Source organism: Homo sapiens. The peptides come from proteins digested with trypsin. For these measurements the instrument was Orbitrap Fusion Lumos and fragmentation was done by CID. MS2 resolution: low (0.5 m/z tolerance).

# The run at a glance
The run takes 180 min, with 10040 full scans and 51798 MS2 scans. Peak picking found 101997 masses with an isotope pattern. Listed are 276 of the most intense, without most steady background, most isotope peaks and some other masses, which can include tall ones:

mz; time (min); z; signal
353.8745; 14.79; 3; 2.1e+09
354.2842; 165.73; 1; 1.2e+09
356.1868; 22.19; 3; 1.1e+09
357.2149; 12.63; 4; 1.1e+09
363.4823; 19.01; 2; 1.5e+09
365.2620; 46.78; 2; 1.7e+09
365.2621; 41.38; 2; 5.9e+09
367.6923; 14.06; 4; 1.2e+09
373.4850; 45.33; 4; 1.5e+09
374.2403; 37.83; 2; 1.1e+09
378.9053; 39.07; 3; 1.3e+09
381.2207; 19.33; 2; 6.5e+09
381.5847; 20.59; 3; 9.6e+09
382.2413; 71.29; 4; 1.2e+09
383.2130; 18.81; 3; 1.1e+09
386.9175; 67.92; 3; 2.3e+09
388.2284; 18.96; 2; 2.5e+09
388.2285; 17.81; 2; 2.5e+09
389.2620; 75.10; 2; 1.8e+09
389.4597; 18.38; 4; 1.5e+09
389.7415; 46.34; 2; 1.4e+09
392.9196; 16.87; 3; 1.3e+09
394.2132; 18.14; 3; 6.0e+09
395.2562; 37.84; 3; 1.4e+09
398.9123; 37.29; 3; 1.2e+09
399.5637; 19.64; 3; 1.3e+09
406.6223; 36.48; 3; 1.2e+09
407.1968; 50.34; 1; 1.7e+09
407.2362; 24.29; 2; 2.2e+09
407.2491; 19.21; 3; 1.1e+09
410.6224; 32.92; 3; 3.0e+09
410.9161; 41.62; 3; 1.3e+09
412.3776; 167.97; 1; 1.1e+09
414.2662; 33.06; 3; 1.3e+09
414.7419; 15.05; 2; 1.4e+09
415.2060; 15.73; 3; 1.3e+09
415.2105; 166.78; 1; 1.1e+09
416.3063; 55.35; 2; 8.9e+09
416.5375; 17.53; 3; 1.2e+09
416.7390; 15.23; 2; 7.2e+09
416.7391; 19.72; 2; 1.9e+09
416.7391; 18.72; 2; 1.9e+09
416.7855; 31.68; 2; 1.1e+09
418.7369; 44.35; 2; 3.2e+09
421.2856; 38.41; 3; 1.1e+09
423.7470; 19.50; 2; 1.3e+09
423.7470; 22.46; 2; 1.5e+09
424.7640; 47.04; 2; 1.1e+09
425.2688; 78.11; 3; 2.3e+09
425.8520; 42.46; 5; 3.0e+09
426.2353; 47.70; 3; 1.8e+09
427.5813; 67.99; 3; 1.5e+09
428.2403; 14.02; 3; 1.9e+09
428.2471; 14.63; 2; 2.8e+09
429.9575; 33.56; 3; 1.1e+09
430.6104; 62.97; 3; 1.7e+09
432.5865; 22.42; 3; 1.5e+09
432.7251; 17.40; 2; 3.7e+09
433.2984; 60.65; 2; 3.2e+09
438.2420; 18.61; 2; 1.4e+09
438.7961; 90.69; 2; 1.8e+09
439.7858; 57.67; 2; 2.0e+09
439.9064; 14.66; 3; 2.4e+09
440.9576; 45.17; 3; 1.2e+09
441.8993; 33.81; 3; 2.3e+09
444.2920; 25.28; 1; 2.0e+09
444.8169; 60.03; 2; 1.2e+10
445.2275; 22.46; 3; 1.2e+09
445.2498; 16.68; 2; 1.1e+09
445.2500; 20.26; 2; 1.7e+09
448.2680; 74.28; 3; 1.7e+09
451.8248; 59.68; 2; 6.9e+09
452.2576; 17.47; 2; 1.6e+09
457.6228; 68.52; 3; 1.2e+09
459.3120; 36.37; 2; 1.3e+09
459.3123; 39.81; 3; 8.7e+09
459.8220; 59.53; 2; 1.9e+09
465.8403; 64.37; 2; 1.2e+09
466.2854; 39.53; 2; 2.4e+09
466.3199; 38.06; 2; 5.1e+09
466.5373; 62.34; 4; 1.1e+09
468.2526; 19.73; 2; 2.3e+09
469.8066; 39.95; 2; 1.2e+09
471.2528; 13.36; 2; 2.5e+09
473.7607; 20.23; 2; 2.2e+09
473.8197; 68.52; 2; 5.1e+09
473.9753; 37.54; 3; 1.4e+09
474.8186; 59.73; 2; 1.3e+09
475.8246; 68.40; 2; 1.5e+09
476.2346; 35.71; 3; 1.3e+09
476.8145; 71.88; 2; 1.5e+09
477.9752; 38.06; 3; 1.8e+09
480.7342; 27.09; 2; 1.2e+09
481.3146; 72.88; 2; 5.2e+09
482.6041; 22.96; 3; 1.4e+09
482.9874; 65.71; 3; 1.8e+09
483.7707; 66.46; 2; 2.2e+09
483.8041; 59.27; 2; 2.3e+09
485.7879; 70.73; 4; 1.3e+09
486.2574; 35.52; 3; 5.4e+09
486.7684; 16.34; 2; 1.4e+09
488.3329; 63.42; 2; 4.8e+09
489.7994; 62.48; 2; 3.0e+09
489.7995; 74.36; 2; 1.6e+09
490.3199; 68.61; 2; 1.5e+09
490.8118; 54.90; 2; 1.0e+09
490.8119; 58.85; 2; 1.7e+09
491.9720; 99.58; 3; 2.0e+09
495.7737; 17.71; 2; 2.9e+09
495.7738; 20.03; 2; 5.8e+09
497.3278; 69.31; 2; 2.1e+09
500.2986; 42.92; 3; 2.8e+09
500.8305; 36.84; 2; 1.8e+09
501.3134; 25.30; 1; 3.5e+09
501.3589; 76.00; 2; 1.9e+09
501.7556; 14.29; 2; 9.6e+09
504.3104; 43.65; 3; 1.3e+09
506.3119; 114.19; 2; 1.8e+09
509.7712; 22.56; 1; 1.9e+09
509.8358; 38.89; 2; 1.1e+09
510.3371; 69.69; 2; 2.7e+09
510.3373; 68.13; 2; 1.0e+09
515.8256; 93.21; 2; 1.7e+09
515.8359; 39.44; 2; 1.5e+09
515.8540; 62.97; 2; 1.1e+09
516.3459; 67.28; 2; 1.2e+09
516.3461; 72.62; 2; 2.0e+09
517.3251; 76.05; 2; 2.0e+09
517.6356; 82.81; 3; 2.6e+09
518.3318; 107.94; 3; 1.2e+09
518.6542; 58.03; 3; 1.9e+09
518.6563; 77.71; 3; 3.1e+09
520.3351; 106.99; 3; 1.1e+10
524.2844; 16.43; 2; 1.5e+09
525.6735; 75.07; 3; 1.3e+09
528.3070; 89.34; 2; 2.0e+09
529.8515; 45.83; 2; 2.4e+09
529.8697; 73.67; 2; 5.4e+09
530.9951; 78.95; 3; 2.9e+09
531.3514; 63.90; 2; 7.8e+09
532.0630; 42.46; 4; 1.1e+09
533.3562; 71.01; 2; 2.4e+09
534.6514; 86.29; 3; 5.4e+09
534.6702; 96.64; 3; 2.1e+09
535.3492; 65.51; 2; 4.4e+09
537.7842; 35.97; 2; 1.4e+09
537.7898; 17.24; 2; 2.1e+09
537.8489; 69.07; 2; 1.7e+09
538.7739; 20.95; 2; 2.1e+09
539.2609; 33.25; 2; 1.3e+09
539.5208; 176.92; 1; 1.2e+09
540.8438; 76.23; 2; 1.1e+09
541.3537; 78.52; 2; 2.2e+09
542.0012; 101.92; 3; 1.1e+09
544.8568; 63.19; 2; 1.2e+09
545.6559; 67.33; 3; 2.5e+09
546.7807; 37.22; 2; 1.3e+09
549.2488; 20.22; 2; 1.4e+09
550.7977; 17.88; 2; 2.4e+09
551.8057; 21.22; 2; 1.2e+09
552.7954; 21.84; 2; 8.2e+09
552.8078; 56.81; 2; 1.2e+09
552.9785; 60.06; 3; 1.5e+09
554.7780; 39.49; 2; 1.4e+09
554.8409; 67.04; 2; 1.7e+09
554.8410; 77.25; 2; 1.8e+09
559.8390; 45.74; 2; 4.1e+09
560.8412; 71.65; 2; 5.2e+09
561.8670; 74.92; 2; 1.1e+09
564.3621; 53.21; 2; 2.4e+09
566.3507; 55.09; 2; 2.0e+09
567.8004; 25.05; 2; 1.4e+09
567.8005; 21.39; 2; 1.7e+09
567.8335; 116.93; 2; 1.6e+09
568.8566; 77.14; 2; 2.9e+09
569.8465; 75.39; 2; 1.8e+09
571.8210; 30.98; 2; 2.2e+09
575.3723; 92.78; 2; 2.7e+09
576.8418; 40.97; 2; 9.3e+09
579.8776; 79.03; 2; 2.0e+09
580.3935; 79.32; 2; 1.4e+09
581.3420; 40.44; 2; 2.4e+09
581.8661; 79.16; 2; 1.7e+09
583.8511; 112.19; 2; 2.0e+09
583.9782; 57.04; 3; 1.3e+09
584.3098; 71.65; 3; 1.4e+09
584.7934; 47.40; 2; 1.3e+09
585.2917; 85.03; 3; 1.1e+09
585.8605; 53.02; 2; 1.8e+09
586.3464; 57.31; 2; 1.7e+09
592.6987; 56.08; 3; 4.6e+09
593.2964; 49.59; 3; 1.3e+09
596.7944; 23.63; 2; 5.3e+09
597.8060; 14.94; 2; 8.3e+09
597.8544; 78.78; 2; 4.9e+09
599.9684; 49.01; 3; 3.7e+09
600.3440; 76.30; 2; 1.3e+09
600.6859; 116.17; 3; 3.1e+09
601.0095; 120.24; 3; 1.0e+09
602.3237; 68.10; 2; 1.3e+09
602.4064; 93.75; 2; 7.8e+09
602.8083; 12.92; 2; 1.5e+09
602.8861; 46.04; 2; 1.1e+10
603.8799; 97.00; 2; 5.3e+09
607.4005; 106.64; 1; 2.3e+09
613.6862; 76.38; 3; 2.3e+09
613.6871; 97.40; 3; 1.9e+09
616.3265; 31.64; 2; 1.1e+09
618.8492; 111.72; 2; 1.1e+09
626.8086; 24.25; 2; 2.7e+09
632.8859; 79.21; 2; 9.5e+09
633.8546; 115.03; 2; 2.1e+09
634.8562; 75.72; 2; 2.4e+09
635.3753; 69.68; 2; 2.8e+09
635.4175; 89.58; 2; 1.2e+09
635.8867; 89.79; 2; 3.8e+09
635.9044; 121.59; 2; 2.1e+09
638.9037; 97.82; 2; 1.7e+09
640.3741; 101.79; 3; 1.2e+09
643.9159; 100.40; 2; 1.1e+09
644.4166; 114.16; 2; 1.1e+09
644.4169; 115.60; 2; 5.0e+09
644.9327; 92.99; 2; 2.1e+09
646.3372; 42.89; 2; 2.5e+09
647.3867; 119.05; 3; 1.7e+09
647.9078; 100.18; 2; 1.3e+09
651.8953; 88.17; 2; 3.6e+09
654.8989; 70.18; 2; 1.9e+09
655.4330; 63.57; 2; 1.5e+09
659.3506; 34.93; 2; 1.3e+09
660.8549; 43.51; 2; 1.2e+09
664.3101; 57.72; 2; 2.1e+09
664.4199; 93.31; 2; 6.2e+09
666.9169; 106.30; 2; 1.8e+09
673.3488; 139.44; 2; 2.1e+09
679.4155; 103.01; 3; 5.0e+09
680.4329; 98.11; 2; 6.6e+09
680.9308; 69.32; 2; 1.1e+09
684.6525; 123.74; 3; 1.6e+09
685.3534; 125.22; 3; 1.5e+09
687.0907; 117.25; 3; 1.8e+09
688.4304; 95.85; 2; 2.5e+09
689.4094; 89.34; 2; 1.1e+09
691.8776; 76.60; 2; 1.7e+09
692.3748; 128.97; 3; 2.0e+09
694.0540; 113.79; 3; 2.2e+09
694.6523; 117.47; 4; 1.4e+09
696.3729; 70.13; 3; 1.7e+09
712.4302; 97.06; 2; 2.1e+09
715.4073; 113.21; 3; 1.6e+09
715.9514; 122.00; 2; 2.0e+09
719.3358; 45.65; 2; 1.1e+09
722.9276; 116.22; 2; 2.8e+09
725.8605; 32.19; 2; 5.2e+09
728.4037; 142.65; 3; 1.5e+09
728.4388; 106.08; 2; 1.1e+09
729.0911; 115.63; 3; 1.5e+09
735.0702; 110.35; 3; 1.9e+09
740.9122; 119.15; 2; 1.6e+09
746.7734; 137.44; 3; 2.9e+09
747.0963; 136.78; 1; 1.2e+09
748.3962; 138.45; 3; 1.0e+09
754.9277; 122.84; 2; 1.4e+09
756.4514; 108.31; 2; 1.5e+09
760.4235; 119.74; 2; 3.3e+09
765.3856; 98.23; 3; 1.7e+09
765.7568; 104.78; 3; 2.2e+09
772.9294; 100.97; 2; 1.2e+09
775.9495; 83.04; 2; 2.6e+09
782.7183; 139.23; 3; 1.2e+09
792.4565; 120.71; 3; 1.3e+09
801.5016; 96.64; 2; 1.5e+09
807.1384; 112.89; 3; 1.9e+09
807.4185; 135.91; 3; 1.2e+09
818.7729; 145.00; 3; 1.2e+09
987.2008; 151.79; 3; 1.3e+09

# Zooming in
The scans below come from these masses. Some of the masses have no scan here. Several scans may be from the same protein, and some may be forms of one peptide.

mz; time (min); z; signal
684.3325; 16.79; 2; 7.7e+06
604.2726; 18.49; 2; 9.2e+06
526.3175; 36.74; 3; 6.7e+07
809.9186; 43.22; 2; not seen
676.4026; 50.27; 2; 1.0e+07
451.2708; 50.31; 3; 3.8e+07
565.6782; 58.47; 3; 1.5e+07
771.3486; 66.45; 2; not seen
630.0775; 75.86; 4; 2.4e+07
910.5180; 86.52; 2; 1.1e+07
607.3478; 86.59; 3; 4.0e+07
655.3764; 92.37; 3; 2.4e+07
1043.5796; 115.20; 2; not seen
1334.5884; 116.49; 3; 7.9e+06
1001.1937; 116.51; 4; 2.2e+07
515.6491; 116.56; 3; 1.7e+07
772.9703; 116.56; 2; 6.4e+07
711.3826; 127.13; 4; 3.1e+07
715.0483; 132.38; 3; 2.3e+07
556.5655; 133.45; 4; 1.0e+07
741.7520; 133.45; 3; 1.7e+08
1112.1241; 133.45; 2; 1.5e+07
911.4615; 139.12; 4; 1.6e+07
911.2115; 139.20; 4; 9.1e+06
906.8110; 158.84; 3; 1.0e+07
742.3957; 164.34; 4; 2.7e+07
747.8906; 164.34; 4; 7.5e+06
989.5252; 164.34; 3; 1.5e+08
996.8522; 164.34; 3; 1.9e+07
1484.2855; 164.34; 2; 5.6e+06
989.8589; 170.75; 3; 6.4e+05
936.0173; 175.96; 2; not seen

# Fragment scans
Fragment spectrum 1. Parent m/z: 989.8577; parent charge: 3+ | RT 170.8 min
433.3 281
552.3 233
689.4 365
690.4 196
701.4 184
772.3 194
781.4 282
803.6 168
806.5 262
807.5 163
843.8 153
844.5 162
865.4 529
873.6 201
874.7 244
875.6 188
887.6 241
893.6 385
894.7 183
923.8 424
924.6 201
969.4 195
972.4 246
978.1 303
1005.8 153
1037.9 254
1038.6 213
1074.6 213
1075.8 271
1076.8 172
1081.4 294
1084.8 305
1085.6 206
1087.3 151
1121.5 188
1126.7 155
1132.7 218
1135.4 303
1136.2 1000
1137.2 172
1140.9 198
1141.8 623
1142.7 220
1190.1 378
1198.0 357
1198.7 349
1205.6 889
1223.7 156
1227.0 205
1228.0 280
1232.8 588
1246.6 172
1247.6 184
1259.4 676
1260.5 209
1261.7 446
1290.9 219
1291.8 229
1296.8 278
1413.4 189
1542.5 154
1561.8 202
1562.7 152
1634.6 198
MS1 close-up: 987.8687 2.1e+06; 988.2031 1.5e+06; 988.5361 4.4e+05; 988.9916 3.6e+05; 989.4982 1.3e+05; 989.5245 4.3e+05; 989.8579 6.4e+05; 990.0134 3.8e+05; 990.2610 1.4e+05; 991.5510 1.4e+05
Explained peaks: y2 (433.3) | y6 (806.5) | y7 (893.6) | y9 (1121.5) | y20^2+ (1227.0) | b7 (1074.6) | b12 (1561.8) | b12^2+ (781.4) | b13^2+ (874.7) | b14^2+ (923.8) | b20^2+ (1232.8) | b22^2+ (1296.8) | y5-H2O (701.4) | b20-H2O^2+ (1223.7) | b21-H2O^2+ (1259.4) | y6 M+1 (807.5) | y7 M+1 (894.7) | b12 M+1 (1562.7)
Top hit: (+229.16)-DLGIFWLN(+0.98)AAETWVDISSNTAGK(+229.16)
Reliability: moderate
From: Neutral alpha-glucosidase AB (GANAB, Q14697), if the peptide is right

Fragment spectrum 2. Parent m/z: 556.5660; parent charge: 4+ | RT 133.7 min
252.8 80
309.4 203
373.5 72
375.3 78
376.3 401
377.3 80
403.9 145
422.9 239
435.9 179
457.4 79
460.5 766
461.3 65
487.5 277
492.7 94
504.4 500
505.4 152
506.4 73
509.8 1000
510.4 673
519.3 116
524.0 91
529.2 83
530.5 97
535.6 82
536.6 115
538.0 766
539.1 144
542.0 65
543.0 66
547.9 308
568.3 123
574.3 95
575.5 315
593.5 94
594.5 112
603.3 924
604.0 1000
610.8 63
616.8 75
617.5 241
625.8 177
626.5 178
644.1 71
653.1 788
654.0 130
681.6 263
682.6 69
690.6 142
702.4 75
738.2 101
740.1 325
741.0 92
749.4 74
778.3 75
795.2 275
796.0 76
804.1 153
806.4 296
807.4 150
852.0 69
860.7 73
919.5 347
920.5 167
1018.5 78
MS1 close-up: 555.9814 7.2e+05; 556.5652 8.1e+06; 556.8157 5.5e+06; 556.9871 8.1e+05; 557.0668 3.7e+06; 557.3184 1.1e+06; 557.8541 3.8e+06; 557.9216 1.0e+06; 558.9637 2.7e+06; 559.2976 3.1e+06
Explained peaks: y1 (376.3) | y2 (504.4) | y2^2+ (252.8) | y3 (617.5) | y3^2+ (309.4) | y4^2+ (373.5) | y5^2+ (422.9) | y6^2+ (487.5) | y7^2+ (538.0) | y8^2+ (603.3) | y9^2+ (653.1) | y11^2+ (738.2) | b2 (457.4) | b4 (749.4) | b5 (806.4) | b5^2+ (403.9) | b6 (919.5) | b6^2+ (460.5) | b7 (1018.5) | b7^2+ (509.8) | b8^2+ (575.5) | b9^2+ (625.8) | b10^2+ (690.6) | b11^2+ (740.1) | b12^2+ (804.1) | b13^2+ (860.7) | y8-H2O^2+ (594.5) | y9-H2O^2+ (644.1) | b9-H2O^2+ (616.8) | b10-H2O^2+ (681.6) | y1 M+1 (377.3) | y2 M+1 (505.4) | b5 M+1 (807.4) | b6 M+1 (920.5)
Top hit: (+229.16)-NLYEGLVMTEVQIQK(+229.16)
Reliability: very strong
From: GrpE protein homolog 1, mitochondrial (GRPEL1, Q9HAV7)

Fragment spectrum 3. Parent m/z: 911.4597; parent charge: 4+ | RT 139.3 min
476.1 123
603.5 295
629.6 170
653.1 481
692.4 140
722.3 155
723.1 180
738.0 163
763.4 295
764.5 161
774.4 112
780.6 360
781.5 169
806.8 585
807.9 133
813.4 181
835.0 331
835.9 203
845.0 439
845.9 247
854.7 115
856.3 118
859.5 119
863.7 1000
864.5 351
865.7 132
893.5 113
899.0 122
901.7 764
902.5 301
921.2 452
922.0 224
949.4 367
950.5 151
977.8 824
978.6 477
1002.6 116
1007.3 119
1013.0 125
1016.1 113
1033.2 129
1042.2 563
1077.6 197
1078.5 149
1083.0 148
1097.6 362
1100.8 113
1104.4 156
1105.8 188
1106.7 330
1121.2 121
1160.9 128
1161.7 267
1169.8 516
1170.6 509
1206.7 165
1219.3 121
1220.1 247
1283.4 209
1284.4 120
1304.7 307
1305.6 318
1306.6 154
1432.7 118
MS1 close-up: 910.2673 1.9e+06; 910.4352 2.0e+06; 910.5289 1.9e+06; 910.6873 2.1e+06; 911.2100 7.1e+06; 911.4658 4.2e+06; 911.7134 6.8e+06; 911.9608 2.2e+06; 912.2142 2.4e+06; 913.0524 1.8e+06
Explained peaks: y11^2+ (629.6) | y13^2+ (722.3) | y15^2+ (806.8) | y16^2+ (835.0) | y17^2+ (863.7) | y18^2+ (921.2) | y19^2+ (977.8) | y21^2+ (1105.8) | y22^2+ (1169.8) | y23^2+ (1219.3) | y23^3+ (813.4) | y24^2+ (1283.4) | b4 (692.4) | b5 (763.4) | b6 (949.4) | b7 (1077.6) | b9 (1304.7) | b10 (1432.7) | b16^2+ (1016.1) | b5 M+1 (764.5) | b6 M+1 (950.5) | b7 M+1 (1078.5)
Top hit: (+229.16)-FVSEAWQQVQQQLDGGPAGEGGPRPVQYVER as its M+1 isotope
Reliability: weak
Also possible: (+229.16)-FVSEAWQQVQQQLDGGPAGEGGPRPVQ(+0.98)YVER (very weak); (+229.16)-FVSEAWQQVQQQ(+0.98)LDGGPAGEGGPRPVQYVER (very weak)
From: MAPK regulated corepressor interacting protein 2 (MCRIP2, Q9BUT9), if the peptide is right

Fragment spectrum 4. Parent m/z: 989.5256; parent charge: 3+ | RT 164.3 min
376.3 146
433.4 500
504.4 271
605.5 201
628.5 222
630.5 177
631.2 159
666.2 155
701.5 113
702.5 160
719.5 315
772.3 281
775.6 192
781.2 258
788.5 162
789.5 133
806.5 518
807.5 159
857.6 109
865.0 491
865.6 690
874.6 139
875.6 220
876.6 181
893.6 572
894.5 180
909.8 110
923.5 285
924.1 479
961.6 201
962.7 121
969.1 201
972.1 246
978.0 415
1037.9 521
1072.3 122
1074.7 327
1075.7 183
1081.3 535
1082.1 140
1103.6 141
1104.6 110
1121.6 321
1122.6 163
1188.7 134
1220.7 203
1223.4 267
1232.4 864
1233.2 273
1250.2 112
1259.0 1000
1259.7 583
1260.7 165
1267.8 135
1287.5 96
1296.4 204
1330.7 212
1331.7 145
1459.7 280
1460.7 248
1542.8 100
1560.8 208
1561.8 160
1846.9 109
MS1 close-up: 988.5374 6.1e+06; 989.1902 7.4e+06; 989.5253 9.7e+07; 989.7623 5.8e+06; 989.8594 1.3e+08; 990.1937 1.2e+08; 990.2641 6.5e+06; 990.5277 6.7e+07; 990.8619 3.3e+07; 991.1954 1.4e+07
Explained peaks: y1 (376.3) | y2 (433.4) | y3 (504.4) | y4 (605.5) | y5 (719.5) | y6 (806.5) | y7 (893.6) | y9 (1121.6) | y10 (1220.7) | b4 (628.5) | b5 (775.6) | b6 (961.6) | b7 (1074.7) | b8 (1188.7) | b9 (1259.7) | b9^2+ (630.5) | b10 (1330.7) | b10^2+ (666.2) | b11 (1459.7) | b12 (1560.8) | b12^2+ (781.2) | b14^2+ (923.5) | b16^2+ (1037.9) | b17^2+ (1081.3) | b20^2+ (1232.4) | b21^2+ (1267.8) | b22^2+ (1296.4) | y5-H2O (701.5) | y5-NH3 (702.5) | y6-H2O (788.5) | y7-H2O (875.6) | y9-H2O (1103.6) | b13-H2O^2+ (865.0) | b15-H2O^2+ (972.1) | b17-H2O^2+ (1072.3) | b20-H2O^2+ (1223.4) | b21-H2O^2+ (1259.0) | b22-H2O^2+ (1287.5) | y6 M+1 (807.5) | y7 M+1 (894.5) | b6 M+1 (962.7) | b7 M+1 (1075.7) | y9 M+1 (1122.6) | b9 M+1 (1260.7) | b10 M+1 (1331.7) | b11 M+1 (1460.7) | b12 M+1 (1561.8)
Top hit: (+229.16)-DLGIFWLNAAETWVDISSNTAGK(+229.16)
Reliability: very strong
From: Neutral alpha-glucosidase AB (GANAB, Q14697)

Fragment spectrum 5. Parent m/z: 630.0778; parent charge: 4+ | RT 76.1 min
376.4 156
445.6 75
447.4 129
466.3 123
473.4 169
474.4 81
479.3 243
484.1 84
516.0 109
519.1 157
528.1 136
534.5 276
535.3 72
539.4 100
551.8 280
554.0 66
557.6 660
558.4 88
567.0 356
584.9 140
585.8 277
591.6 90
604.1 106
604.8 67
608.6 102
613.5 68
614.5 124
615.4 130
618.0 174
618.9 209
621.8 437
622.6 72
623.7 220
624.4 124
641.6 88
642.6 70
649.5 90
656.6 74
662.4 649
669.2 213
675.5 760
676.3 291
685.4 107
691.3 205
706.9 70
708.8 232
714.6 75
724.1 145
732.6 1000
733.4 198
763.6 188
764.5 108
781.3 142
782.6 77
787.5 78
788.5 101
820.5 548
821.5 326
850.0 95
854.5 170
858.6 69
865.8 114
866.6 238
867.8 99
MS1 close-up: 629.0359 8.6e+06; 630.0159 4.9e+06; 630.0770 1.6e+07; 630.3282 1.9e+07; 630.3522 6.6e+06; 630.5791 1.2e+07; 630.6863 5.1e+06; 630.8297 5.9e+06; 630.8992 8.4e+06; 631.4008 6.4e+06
Explained peaks: y1 (376.4) | y2 (447.4) | y3 (534.5) | y4 (649.5) | y5 (763.6) | y6 (820.5) | y9^2+ (584.9) | y11^2+ (706.9) | b9^2+ (675.5) | b10^2+ (732.6) | b11^2+ (781.3) | b12^3+ (567.0) | b15^3+ (662.4) | b3-NH3 (613.5) | y3 M+1 (535.3) | y5 M+1 (764.5) | y6 M+1 (821.5)
Top hit: (+229.16)-RIMLFTNEDNPHGNDSAK(+229.16)
Reliability: very strong
From: X-ray repair cross-complementing protein 6 (XRCC6, P12956)

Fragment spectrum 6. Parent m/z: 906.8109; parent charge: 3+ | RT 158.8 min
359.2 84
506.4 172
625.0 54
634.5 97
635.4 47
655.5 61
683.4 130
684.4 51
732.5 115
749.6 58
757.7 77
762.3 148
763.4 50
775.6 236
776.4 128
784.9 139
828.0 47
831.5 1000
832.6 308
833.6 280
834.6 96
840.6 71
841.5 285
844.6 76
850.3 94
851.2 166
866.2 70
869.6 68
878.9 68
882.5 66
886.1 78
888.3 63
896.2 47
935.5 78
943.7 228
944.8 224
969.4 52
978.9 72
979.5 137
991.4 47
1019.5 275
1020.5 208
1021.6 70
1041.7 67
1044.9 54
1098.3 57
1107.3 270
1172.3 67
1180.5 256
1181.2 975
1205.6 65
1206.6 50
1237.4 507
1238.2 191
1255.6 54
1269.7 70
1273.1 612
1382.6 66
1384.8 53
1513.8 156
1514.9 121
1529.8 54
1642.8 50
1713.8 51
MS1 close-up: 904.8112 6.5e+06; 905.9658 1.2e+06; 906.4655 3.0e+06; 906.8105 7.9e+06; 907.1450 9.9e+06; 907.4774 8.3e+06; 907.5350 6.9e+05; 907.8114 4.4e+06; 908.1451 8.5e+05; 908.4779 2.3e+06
Explained peaks: y3 (359.2) | y4 (506.4) | y5 (634.5) | y6 (762.3) | y8 (1019.5) | y9 (1205.6) | y14^2+ (896.2) | b4 (732.5) | b5 (831.5) | b7 (1041.7) | b9 (1269.7) | b10 (1384.8) | b11 (1513.8) | b11^2+ (757.7) | b12^2+ (850.3) | b13^2+ (943.7) | b16^2+ (1107.3) | b18^2+ (1237.4) | b19^2+ (1273.1) | b12-H2O^2+ (841.5) | b16-H2O^2+ (1098.3) | b17^2+ or y19-NH3^2+ (1180.5) | y5 M+1 (635.4) | y6 M+1 (763.4) | b5 M+1 (832.6) | y8 M+1 (1020.5) | y9 M+1 (1206.6) | b11 M+1 (1514.9)
Top hit: (+229.16)-LQNFVPIDLDEWWAQQFLAR
Reliability: very strong
From: MAPK regulated corepressor interacting protein 2 (MCRIP2, Q9BUT9)

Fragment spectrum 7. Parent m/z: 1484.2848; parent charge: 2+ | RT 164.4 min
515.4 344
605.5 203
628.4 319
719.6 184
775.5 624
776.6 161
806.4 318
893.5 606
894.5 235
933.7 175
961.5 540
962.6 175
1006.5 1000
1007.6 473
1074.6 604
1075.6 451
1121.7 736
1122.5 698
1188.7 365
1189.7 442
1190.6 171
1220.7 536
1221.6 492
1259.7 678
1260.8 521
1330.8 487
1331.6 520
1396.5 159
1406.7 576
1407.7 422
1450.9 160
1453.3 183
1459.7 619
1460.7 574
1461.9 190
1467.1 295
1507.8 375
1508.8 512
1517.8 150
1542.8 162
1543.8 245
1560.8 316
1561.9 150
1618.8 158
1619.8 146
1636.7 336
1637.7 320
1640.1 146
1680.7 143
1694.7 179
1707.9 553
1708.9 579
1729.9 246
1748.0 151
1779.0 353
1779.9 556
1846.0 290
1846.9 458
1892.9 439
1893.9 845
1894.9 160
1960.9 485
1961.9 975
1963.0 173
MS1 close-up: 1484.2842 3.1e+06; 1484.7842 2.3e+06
Explained peaks: y4 (605.5) | y5 (719.6) | y6 (806.4) | y7 (893.5) | y8 (1006.5) | y9 (1121.7) | y10 (1220.7) | y11 (1406.7) | y12 (1507.8) | y13 (1636.7) | y14 (1707.9) | y15 (1779.0) | y16 (1892.9) | b3 (515.4) | b4 (628.4) | b5 (775.5) | b6 (961.5) | b7 (1074.6) | b8 (1188.7) | b9 (1259.7) | b10 (1330.8) | b11 (1459.7) | b12 (1560.8) | b14 (1846.0) | b15 (1960.9) | y13-H2O (1618.8) | b12-H2O (1542.8) | b12-NH3 (1543.8) | b13-NH3 (1729.9) | a6 (933.7) | b5 M+1 (776.6) | y7 M+1 (894.5) | b6 M+1 (962.6) | y8 M+1 (1007.6) | b7 M+1 (1075.6) | y10 M+1 (1221.6) | b9 M+1 (1260.8) | y11 M+1 (1407.7) | b11 M+1 (1460.7) | b12 M+1 (1561.9) | y13-H2O M+1 (1619.8) | y13 M+1 (1637.7) | y14 M+1 (1708.9)
Top hit: (+229.16)-DLGIFWLNAAETWVDISSNTAGK(+229.16) as its M+1 isotope
Reliability: very strong
From: Neutral alpha-glucosidase AB (GANAB, Q14697)

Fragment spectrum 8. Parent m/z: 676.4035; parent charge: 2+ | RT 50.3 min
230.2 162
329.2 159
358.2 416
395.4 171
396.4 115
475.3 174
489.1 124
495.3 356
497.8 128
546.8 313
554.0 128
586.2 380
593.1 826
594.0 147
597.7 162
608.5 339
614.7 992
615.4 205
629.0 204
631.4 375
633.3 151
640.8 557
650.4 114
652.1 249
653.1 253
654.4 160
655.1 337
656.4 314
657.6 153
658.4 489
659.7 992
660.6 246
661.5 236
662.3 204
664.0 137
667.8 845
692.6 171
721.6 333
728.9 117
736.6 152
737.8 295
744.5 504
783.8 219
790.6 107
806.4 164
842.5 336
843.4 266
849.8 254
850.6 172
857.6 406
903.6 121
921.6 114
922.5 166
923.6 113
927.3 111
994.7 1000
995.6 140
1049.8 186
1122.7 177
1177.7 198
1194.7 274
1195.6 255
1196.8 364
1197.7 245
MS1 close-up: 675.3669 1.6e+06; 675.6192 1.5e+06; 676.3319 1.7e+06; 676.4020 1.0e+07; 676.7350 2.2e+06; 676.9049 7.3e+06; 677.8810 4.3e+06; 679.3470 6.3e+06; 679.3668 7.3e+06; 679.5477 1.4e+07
Explained peaks: y5 (631.4) | y6 (744.5) | y7 (857.6) | y8 (994.7) | y8^2+ (497.8) | b1 (358.2) | b2 (495.3) | b3 (608.5) | b4 (721.6) | b6 (921.6) | b7 (1049.8) | b8 (1177.7) | b5-H2O (790.6) | b6-H2O (903.6) | prec-H2O^2+ (667.8) | y8 M+1 (995.6)
Top hit: (+229.16)-QHLLSLQQR
Reliability: very strong
From: YLP motif-containing protein 1 (YLPM1, P49750)

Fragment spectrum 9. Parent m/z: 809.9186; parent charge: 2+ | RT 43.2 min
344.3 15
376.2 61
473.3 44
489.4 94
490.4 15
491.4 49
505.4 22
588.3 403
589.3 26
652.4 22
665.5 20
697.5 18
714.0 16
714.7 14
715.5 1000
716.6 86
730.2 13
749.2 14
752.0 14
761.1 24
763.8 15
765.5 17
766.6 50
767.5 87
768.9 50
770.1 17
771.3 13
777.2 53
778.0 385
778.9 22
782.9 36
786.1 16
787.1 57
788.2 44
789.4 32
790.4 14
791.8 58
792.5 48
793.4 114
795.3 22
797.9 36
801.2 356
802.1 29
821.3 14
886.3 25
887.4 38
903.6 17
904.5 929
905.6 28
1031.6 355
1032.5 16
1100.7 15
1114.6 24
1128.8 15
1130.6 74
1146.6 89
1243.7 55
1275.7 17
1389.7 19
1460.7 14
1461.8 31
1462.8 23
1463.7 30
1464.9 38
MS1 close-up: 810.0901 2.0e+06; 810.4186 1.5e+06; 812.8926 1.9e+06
Explained peaks: y1 (376.2) | y2 (489.4) | y4 (715.5) | y7 (1031.6) | y8 (1146.6) | b1 (344.3) | b2 (473.3) | b3 (588.3) | b5 (789.4) | b6 (904.5) | b8 (1130.6) | b9 (1243.7) | b6-NH3 (887.4) | prec-H2O^2+ (801.2) | y2 M+1 (490.4) | b3 M+1 (589.3) | y4 M+1 (716.6) | b5 M+1 (790.4) | b6 M+1 (905.6) | y7 M+1 (1032.5)
Top hit: (+229.16)-NEN(+0.98)SNDPELK(+229.16)
Reliability: very strong
From: DnaJ homolog subfamily C member 10 (DNAJC10, Q8IXB1)

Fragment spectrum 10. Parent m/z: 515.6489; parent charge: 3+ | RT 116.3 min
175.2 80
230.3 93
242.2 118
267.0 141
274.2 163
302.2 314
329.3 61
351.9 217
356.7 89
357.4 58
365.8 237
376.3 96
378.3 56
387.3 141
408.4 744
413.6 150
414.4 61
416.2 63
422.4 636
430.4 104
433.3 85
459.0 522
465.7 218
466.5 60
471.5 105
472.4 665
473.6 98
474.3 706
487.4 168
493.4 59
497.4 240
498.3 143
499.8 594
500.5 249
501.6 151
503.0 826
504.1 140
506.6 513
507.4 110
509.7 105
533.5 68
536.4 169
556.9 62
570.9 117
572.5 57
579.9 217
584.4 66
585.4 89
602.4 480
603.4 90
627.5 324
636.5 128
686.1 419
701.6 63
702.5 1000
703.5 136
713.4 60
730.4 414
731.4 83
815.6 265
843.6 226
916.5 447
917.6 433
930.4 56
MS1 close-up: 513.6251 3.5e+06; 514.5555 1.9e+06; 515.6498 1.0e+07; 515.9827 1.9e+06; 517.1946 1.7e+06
Explained peaks: y1 (175.2) | y2 (274.2) | y3 (387.3) | y4 (474.3) | y5 (602.4) | y6 (730.4) | y6^2+ (365.8) | y7 (843.6) | y7^2+ (422.4) | b4 (702.5) | b5 (815.6) | b5^2+ (408.4) | b7^2+ (536.4) | b8^2+ (579.9) | b9^2+ (636.5) | b10^2+ (686.1) | y5-H2O (584.4) | y6-NH3 (713.4) | b8-H2O^2+ (570.9) | b9-H2O^2+ (627.5) | b3-H2O or y5-NH3 (585.4) | prec-H2O^3+ (509.7) | b4 M+1 (703.5) | y6 M+1 (731.4)
Top hit: (+229.16)-LYPVLQQSLVR
Reliability: very strong
From: Exosome complex component MTR3 (EXOSC6, Q5RKV6)

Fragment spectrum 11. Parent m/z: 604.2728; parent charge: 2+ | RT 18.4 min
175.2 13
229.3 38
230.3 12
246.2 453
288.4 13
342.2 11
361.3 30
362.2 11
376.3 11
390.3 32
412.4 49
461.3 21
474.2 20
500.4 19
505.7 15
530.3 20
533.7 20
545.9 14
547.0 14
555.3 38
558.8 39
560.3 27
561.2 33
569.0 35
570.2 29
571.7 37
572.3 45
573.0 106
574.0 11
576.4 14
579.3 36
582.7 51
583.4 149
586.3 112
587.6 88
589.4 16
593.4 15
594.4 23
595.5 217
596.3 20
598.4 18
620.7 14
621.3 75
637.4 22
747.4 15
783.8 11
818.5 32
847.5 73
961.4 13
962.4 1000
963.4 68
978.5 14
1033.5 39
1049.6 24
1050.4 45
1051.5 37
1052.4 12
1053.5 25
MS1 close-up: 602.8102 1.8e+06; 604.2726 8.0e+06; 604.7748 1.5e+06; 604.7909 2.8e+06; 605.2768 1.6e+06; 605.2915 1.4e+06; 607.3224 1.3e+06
Explained peaks: y1 (175.2) | y2 (246.2) | y3 (361.3) | y7 (818.5) | b1 (390.3) | b2 (461.3) | b3 (621.3) | b5 (847.5) | b6 (962.4) | b7 (1033.5) | y2-NH3 (229.3) | prec-H2O^2+ (595.5) | b6 M+1 (963.4)
Top hit: (+229.16)-C(+57.02)AC(+57.02)PEDAR
Reliability: very strong
From: F-box/LRR-repeat protein 8 (FBXL8, Q96CD0)

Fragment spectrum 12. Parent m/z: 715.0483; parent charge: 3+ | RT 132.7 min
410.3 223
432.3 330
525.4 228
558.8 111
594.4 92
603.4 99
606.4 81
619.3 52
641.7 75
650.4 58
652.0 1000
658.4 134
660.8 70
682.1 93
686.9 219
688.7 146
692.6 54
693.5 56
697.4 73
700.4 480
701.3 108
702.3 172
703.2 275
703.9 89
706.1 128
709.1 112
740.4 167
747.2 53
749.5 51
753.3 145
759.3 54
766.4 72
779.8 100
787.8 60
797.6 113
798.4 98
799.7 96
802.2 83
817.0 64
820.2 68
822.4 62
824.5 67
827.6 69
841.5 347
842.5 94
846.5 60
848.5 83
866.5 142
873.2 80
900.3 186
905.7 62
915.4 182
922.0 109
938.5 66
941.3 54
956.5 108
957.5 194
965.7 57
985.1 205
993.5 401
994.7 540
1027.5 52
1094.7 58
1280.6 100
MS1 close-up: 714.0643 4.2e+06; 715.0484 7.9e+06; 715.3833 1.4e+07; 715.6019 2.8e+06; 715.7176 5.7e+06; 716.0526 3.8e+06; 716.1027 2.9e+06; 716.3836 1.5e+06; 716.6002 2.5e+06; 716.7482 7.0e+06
Explained peaks: y7 (740.4) | y8 (841.5) | y10 (1027.5) | y17^2+ (922.0) | b4 (606.4) | b5 (753.3) | b6 (866.5) | b7 (965.7) | b9^2+ (594.4) | b10^2+ (652.0) | b11^2+ (702.3) | b13^2+ (779.8) | b15^2+ (900.3) | b17^2+ (985.1) | y8-NH3 (824.5) | y9-H2O (938.5) | y13-H2O^2+ (686.9) | b11-H2O^2+ (693.5) | y16^2+ or b6-H2O (848.5) | y9 or b16^2+ (956.5) | prec-H2O^3+ (709.1) | y8 M+1 (842.5)
Top hit: (+229.16)-AFTGFIVEADTPGIQIGR plus a sodium ion in place of a proton (+21.982 Da), site not determined
Reliability: strong
From: Medium-chain specific acyl-CoA dehydrogenase, mitochondrial (ACADM, P11310)

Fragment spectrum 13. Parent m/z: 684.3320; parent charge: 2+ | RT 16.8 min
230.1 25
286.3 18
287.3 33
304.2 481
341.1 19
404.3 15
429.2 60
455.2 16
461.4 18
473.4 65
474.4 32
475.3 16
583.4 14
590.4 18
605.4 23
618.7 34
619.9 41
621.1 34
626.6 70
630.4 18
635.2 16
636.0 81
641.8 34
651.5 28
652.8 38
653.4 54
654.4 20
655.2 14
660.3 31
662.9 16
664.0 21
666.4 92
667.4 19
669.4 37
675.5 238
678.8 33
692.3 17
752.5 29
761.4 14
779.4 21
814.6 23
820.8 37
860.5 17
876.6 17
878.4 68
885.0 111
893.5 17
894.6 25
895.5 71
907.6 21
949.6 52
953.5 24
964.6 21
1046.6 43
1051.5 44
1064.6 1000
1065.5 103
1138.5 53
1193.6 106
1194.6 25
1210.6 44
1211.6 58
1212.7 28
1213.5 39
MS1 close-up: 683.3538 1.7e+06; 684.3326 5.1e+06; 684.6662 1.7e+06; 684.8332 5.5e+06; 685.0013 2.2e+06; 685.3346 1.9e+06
Explained peaks: y2 (304.2) | y9 (907.6) | y10 (964.6) | y11 (1051.5) | b2 (404.3) | b5 (605.4) | b7 (779.4) | b8 (878.4) | b9 (949.6) | b10 (1064.6) | b11 (1193.6) | y2-NH3 (287.3) | b7-H2O (761.4) | b8-H2O (860.5) | b10-H2O (1046.6) | prec-H2O^2+ (675.5) | b10 M+1 (1065.5) | b11 M+1 (1194.6)
Top hit: (+229.16)-SSGSGSSVADER
Reliability: very strong
From: GRB2-associated-binding protein 1 (GAB1, Q13480)

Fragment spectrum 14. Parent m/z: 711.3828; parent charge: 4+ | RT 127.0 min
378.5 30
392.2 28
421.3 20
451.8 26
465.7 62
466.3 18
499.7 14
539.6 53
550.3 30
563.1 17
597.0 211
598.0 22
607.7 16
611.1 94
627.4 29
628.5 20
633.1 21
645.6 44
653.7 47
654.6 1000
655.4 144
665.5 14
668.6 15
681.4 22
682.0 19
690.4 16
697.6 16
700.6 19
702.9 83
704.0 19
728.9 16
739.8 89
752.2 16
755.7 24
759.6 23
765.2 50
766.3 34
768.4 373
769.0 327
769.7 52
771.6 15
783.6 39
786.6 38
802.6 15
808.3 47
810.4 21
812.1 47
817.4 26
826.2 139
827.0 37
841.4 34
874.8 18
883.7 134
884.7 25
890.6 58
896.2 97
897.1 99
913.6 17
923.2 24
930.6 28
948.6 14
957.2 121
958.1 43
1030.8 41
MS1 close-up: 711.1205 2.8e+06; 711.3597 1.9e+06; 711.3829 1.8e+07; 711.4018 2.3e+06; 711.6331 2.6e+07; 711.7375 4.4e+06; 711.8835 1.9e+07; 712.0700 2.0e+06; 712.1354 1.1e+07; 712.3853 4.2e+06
Explained peaks: y4 (550.3) | y8^2+ (611.1) | y12^2+ (826.2) | y13^2+ (883.7) | y14^2+ (957.2) | b6 (783.6) | b7 (930.6) | b9^2+ (597.0) | b13^2+ (812.1) | b10^2+ or y9^2+ (654.6) | y10-H2O^2+ or b11-NH3^2+ (702.9) | y11^2+ or b12^2+ (768.4)
Top hit: (+229.16)-RGIGGIFFDDLDSPSK(+229.16)EEVFR
Reliability: very strong
From: Oxygen-dependent coproporphyrinogen-III oxidase, mitochondrial (CPOX, P36551)

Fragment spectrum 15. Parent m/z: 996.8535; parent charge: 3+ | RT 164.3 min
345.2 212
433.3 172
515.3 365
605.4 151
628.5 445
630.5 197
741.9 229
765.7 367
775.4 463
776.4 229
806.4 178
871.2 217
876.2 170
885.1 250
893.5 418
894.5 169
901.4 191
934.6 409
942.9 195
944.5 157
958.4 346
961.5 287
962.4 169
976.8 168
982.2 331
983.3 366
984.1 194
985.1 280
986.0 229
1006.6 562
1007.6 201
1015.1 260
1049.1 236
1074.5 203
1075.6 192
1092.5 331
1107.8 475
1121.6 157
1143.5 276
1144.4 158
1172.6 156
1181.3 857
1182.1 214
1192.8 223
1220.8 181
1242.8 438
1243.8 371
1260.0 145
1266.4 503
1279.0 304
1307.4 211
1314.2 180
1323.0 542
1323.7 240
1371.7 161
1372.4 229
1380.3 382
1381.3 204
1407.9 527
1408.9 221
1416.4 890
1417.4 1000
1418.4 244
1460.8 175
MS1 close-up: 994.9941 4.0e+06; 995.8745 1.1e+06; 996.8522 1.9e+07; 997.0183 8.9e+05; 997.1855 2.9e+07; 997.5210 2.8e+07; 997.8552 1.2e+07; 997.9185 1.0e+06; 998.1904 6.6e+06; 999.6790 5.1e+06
Compared with scan 4, the neutral mass is about 21.98 Da heavier. Recurring here: that scan's b4, b5, b6, b9^2+, y2, y4, y6 and y7. Moved by the same mass, divided by the ion's charge: that scan's b17^2+ to 1092.5, b21^2+ to 1279.0, b22^2+ to 1307.4, y9 to 1143.5, y10 to 1242.8.
Explained peaks: y2 (433.3) | y4 (605.4) | y6 (806.4) | y7 (893.5) | y8 (1006.6) | y9 (1143.5) | y10 (1242.8) | y12^2+ (765.7) | y15^2+ (901.4) | y16^2+ (958.4) | y18^2+ (1107.8) | y19^2+ (1181.3) | y21^2+ (1266.4) | y22^2+ (1323.0) | b1 (345.2) | b3 (515.3) | b4 (628.5) | b5 (775.4) | b6 (961.5) | b9^2+ (630.5) | b17^2+ (1092.5) | b19^2+ (1192.8) | b21^2+ (1279.0) | b22^2+ (1307.4) | b15-H2O^2+ (983.3) | b5 M+1 (776.4) | y7 M+1 (894.5) | b6 M+1 (962.4) | y8 M+1 (1007.6) | y9 M+1 (1144.4) | y10 M+1 (1243.8)
Top hit: (+229.16)-DLGIFWLNAAETWVDISSNTAGK(+229.16) + a sodium ion in place of a proton (+21.982 Da) (site open)
Reliability: strong
From: Neutral alpha-glucosidase AB (GANAB, Q14697)

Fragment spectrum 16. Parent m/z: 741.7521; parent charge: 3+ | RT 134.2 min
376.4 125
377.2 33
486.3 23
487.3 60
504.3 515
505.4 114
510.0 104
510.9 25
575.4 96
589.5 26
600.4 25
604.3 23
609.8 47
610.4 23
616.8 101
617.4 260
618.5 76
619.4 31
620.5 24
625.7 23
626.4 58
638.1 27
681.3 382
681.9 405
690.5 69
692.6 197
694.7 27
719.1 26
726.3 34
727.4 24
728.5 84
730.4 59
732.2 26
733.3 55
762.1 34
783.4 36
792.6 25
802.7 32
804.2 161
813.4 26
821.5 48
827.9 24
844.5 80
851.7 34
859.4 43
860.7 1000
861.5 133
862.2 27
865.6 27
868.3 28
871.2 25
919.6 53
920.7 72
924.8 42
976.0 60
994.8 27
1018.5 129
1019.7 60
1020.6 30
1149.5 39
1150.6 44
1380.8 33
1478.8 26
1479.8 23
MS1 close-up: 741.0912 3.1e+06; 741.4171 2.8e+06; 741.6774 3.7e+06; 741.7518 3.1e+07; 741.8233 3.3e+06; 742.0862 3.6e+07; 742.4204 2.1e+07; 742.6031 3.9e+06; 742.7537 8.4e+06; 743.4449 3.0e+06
The same neutral mass as scan 2, in a different charge state. Recurring here: that scan's b7^2+, b8^2+, b10^2+, b12^2+, b13^2+, y1, y2 and y3.
Explained peaks: y1 (376.4) | y2 (504.3) | y3 (617.4) | y5 (844.5) | y12^2+ (802.7) | b6 (919.6) | b7 (1018.5) | b7^2+ (510.0) | b8 (1149.5) | b8^2+ (575.4) | b10^2+ (690.5) | b11 (1478.8) | b12^2+ (804.2) | b13^2+ (860.7) | y2-H2O (486.3) | y3-NH3 (600.4) | y4-NH3 (728.5) | b9-H2O^2+ (616.8) | b10-H2O^2+ (681.3) | y1 M+1 (377.2) | y2 M+1 (505.4) | y3 M+1 (618.5) | b7 M+1 (1019.7) | b11 M+1 (1479.8)
Top hit: (+229.16)-NLYEGLVMTEVQIQK(+229.16)
Reliability: very strong
From: GrpE protein homolog 1, mitochondrial (GRPEL1, Q9HAV7)

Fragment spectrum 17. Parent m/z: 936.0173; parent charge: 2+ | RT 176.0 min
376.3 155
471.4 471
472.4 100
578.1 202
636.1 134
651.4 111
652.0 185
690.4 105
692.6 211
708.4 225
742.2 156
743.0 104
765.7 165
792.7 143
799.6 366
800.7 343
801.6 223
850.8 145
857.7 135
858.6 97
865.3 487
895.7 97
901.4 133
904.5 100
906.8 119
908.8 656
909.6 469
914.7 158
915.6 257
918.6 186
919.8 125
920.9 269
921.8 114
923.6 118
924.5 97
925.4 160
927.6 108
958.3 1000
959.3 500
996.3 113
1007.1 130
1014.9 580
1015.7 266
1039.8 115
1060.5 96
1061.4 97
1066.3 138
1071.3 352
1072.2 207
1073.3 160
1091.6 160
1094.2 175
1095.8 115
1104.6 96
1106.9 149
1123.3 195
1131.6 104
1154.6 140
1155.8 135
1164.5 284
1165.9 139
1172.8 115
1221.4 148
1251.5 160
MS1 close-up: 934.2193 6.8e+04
Explained peaks: none made
Top hit: unidentified

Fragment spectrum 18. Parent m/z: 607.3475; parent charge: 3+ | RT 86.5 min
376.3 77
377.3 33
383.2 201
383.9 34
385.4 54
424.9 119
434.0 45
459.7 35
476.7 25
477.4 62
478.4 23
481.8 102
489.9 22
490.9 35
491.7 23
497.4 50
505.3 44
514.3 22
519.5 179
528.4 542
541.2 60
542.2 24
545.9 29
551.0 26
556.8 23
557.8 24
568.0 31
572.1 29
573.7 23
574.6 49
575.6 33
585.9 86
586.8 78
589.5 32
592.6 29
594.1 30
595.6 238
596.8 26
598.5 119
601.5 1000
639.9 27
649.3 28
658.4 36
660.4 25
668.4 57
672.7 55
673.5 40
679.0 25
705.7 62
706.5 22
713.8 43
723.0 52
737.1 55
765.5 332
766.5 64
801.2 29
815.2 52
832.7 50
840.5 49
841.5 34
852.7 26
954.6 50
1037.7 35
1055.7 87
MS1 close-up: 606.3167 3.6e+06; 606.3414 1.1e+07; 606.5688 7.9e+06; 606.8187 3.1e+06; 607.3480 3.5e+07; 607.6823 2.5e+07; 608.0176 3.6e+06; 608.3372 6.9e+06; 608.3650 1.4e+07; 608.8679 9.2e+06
Explained peaks: y2 (505.3) | y3 (668.4) | y4 (765.5) | y4^2+ (383.2) | b7 (840.5) | b8 (954.6) | b9 (1055.7) | b9^2+ (528.4) | y6-H2O^2+ (481.8) | b9-H2O^2+ (519.5) | prec-H2O^3+ (601.5) | y4 M+1 (766.5) | b7 M+1 (841.5)
Top hit: (+229.16)-AQILGGANTPYEK(+229.16)
Reliability: very strong
From: Ubiquitin-conjugating enzyme E2 T (UBE2T, Q9NPD8)

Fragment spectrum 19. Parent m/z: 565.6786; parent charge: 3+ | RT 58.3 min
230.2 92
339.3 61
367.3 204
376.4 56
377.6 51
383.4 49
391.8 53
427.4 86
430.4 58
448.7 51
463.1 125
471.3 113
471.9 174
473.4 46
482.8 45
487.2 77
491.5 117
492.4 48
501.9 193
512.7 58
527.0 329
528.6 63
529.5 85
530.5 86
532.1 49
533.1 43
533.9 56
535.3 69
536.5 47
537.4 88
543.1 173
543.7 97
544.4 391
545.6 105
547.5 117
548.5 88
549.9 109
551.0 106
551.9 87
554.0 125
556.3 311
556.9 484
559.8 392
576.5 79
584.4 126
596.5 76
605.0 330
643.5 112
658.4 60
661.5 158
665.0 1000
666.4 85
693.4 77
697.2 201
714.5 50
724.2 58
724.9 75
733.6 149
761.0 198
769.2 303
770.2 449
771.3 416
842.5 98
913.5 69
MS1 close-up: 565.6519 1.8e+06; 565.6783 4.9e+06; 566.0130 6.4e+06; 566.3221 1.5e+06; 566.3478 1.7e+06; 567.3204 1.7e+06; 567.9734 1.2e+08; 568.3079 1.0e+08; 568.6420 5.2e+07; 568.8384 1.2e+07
Explained peaks: y5 (544.4) | y6 (643.5) | y7 (714.5) | y9 (842.5) | y10 (913.5) | b3 (584.4) | b5^2+ (391.8) | b6^2+ (427.4) | b7^2+ (463.1) | b8^2+ (491.5) | b9^2+ (527.0) | b10^2+ (576.5) | b12^2+ (661.5) | b13^2+ (697.2) | b14^2+ (761.0) | b4-NH3 (666.4) | y12^2+ or a3 (556.3) | y13^2+ or b11^2+ (605.0) | prec-H2O^3+ (559.8)
Top hit: (+229.16)-TRPVVAAGAVGLAQR
Reliability: very strong
From: Medium-chain specific acyl-CoA dehydrogenase, mitochondrial (ACADM, P11310)

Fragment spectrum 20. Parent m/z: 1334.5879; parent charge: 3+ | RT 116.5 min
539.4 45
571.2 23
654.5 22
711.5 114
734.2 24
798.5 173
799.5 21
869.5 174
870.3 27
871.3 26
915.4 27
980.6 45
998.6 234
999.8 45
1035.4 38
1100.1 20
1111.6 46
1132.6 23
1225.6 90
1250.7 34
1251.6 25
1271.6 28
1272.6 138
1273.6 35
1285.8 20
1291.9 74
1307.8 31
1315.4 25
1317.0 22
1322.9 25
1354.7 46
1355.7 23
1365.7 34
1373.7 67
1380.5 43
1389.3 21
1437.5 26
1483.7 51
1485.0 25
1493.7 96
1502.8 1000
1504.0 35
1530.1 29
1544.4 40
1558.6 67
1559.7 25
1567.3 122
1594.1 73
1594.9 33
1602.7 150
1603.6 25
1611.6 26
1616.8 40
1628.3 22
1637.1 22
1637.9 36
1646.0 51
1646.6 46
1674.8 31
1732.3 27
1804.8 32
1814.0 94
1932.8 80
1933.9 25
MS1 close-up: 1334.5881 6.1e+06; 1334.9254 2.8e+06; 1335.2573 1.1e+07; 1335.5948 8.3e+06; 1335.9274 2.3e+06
Explained peaks: y2 (539.4) | y3 (654.5) | y4 (711.5) | y5 (798.5) | y6 (869.5) | y7 (998.6) | y8 (1111.6) | y9 (1225.6) | y10 (1354.7) | y11 (1483.7) | y17^2+ (1100.1) | y20^2+ (1250.7) | y22^2+ (1365.7) | y23^2+ (1544.4) | b7 (915.4) | b8 (1272.6) | b9 (1373.7) | b12 (1674.8) | b14 (1932.8) | b21^2+ (1389.3) | b24^2+ (1567.3) | b25^2+ (1602.7) | b28^2+ (1732.3) | b29^2+ (1814.0) | y7-H2O (980.6) | y24-H2O^2+ (1616.8) | b23-H2O^2+ (1493.7) | b29-H2O^2+ (1804.8) | b23^2+ or b10 (1502.8) | y5 M+1 (799.5) | y6 M+1 (870.3) | b8 M+1 (1273.6) | b14 M+1 (1933.9)
Top hit: (+42.01)-SGWESYYK(+229.16)TEGDEEAEEEQEENLEASGDYK(+229.16)
Reliability: very strong
From: X-ray repair cross-complementing protein 6 (XRCC6, P12956)

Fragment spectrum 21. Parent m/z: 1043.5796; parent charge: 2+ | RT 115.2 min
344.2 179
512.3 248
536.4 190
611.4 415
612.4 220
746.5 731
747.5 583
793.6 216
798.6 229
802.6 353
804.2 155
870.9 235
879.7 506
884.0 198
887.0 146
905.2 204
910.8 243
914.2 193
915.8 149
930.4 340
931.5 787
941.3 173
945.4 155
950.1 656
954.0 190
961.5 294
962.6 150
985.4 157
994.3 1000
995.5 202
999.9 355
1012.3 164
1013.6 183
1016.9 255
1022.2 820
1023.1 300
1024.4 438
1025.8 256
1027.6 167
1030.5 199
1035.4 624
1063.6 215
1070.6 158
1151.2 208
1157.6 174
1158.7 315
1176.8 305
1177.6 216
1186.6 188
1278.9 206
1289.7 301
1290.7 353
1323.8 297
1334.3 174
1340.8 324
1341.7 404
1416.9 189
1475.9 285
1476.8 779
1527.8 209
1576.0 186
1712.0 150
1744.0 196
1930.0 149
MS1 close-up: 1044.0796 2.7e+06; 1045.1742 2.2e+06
Explained peaks: y2 (536.4) | y4 (746.5) | y6 (961.5) | y8 (1176.8) | y9 (1289.7) | y10 (1475.9) | b1 (344.2) | b3 (512.3) | b4 (611.4) | b10 (1340.8) | b4 M+1 (612.4) | y6 M+1 (962.6) | y8 M+1 (1177.6)
Top hit: (+229.16)-NPAVWLNTSQPLC(+57.02)K(+229.16)
Reliability: very strong
From: Methyl-CpG-binding domain protein 2 (MBD2, Q9UBB5)

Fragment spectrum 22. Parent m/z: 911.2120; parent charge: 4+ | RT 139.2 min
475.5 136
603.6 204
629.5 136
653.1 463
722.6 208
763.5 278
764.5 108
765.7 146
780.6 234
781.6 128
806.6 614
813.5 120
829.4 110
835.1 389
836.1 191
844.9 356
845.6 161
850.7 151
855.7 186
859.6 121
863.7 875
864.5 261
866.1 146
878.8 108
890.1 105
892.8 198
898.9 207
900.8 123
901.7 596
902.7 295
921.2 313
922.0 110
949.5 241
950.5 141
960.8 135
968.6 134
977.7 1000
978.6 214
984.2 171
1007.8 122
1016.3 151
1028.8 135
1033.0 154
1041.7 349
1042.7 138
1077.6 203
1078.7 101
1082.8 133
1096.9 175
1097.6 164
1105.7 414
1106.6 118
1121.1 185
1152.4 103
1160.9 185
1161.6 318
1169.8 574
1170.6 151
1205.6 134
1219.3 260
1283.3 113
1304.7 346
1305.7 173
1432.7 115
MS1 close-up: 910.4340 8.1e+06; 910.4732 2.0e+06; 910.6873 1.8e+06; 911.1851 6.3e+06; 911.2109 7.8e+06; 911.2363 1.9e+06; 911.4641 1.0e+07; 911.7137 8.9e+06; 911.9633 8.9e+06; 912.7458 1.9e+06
Explained peaks: y11^2+ (629.5) | y13^2+ (722.6) | y15^2+ (806.6) | y16^2+ (835.1) | y17^2+ (863.7) | y18^2+ (921.2) | y19^2+ (977.7) | y20^2+ (1041.7) | y21^2+ (1105.7) | y22^2+ (1169.8) | y23^2+ (1219.3) | y24^2+ (1283.3) | y26^3+ (960.8) | b5 (763.5) | b6 (949.5) | b7 (1077.6) | b8 (1205.6) | b9 (1304.7) | b9^2+ (653.1) | b10 (1432.7) | b13^2+ (901.7) | b16^2+ (1016.3) | b5 M+1 (764.5) | b6 M+1 (950.5) | b7 M+1 (1078.7) | b9 M+1 (1305.7)
Top hit: (+229.16)-FVSEAWQQVQQQLDGGPAGEGGPRPVQYVER
Reliability: very strong
From: MAPK regulated corepressor interacting protein 2 (MCRIP2, Q9BUT9)

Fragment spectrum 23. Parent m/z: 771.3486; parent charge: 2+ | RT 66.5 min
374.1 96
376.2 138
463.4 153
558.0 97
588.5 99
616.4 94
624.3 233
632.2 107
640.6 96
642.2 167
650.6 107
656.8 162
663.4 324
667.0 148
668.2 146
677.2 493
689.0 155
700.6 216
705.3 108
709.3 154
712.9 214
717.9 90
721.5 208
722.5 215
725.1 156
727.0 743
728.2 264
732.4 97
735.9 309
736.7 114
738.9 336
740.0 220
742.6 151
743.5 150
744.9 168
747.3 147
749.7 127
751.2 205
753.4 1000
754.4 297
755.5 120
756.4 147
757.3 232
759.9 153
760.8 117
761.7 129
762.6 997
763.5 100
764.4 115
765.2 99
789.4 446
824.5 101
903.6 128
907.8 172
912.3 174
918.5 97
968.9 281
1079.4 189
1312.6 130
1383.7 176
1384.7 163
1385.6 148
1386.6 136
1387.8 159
Explained peaks: none made
Top hit: unassigned

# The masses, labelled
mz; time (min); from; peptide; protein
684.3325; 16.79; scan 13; (+229.16)-SSGSGSSVADER; GAB1
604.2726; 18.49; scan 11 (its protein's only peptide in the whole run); (+229.16)-C(+57.02)AC(+57.02)PEDAR; FBXL8 (rests on one peptide)
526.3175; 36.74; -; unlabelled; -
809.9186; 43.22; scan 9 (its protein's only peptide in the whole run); (+229.16)-NEN(+0.98)SNDPELK(+229.16); DNAJC10 (rests on one peptide)
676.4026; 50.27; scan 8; (+229.16)-QHLLSLQQR; YLPM1
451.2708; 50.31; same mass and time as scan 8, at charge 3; (+229.16)-QHLLSLQQR; YLPM1
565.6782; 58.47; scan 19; (+229.16)-TRPVVAAGAVGLAQR; ACADM
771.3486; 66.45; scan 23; unlabelled; -
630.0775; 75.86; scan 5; (+229.16)-RIMLFTNEDNPHGNDSAK(+229.16); XRCC6
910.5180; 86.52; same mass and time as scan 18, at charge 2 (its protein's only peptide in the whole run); (+229.16)-AQILGGANTPYEK(+229.16); UBE2T (rests on one peptide)
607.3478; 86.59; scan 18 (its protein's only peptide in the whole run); (+229.16)-AQILGGANTPYEK(+229.16); UBE2T (rests on one peptide)
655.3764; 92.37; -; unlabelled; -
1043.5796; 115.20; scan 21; (+229.16)-NPAVWLNTSQPLC(+57.02)K(+229.16); MBD2
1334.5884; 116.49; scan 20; (+42.01)-SGWESYYK(+229.16)TEGDEEAEEEQEENLEASGDYK(+229.16); XRCC6
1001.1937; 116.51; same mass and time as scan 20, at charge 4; (+42.01)-SGWESYYK(+229.16)TEGDEEAEEEQEENLEASGDYK(+229.16); XRCC6
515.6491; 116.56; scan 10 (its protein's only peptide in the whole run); (+229.16)-LYPVLQQSLVR; EXOSC6 (rests on one peptide)
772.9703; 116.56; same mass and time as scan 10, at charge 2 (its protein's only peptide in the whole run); (+229.16)-LYPVLQQSLVR; EXOSC6 (rests on one peptide)
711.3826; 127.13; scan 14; (+229.16)-RGIGGIFFDDLDSPSK(+229.16)EEVFR; CPOX
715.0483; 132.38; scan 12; (+229.16)-AFTGFIVEADTPGIQIGR and a sodium ion in place of a proton (+21.982 Da), position not fixed by the fragments; ACADM
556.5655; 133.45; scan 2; (+229.16)-NLYEGLVMTEVQIQK(+229.16); GRPEL1
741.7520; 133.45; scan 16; (+229.16)-NLYEGLVMTEVQIQK(+229.16); GRPEL1
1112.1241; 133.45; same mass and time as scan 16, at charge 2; (+229.16)-NLYEGLVMTEVQIQK(+229.16); GRPEL1
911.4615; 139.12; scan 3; (+229.16)-FVSEAWQQVQQQLDGGPAGEGGPRPVQYVER as its M+1 isotope (uncertain); MCRIP2, if the peptide is right
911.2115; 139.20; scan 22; (+229.16)-FVSEAWQQVQQQLDGGPAGEGGPRPVQYVER; MCRIP2
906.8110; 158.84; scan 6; (+229.16)-LQNFVPIDLDEWWAQQFLAR; MCRIP2
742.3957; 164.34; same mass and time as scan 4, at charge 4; (+229.16)-DLGIFWLNAAETWVDISSNTAGK(+229.16); GANAB
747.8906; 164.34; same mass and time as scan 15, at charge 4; (+229.16)-DLGIFWLNAAETWVDISSNTAGK(+229.16) with a sodium ion in place of a proton (+21.982 Da) (unlocalised); GANAB
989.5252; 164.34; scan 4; (+229.16)-DLGIFWLNAAETWVDISSNTAGK(+229.16); GANAB
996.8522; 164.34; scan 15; (+229.16)-DLGIFWLNAAETWVDISSNTAGK(+229.16) with a sodium ion in place of a proton (+21.982 Da); the site is not settled; GANAB
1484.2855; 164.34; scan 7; (+229.16)-DLGIFWLNAAETWVDISSNTAGK(+229.16) as its M+1 isotope; GANAB
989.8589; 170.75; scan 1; (+229.16)-DLGIFWLN(+0.98)AAETWVDISSNTAGK(+229.16) (uncertain); GANAB, if the peptide is right
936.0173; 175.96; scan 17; unlabelled; -

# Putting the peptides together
- Scans 5 and 20: 2 peptides of X-ray repair cross-complementing protein 6 (XRCC6, P12956). These scans cover residues 2-31 and 165-182 of its 609 residues.
- Scans 6 and 22: 2 peptides of MAPK regulated corepressor interacting protein 2 (MCRIP2, Q9BUT9). These scans cover residues 100-130 and 136-155 of its 160 residues. Scan 3 may belong here too.
- Scans 12 and 19: 2 peptides of Medium-chain specific acyl-CoA dehydrogenase, mitochondrial (ACADM, P11310). These scans cover residues 218-235 and 280-294 of its 421 residues.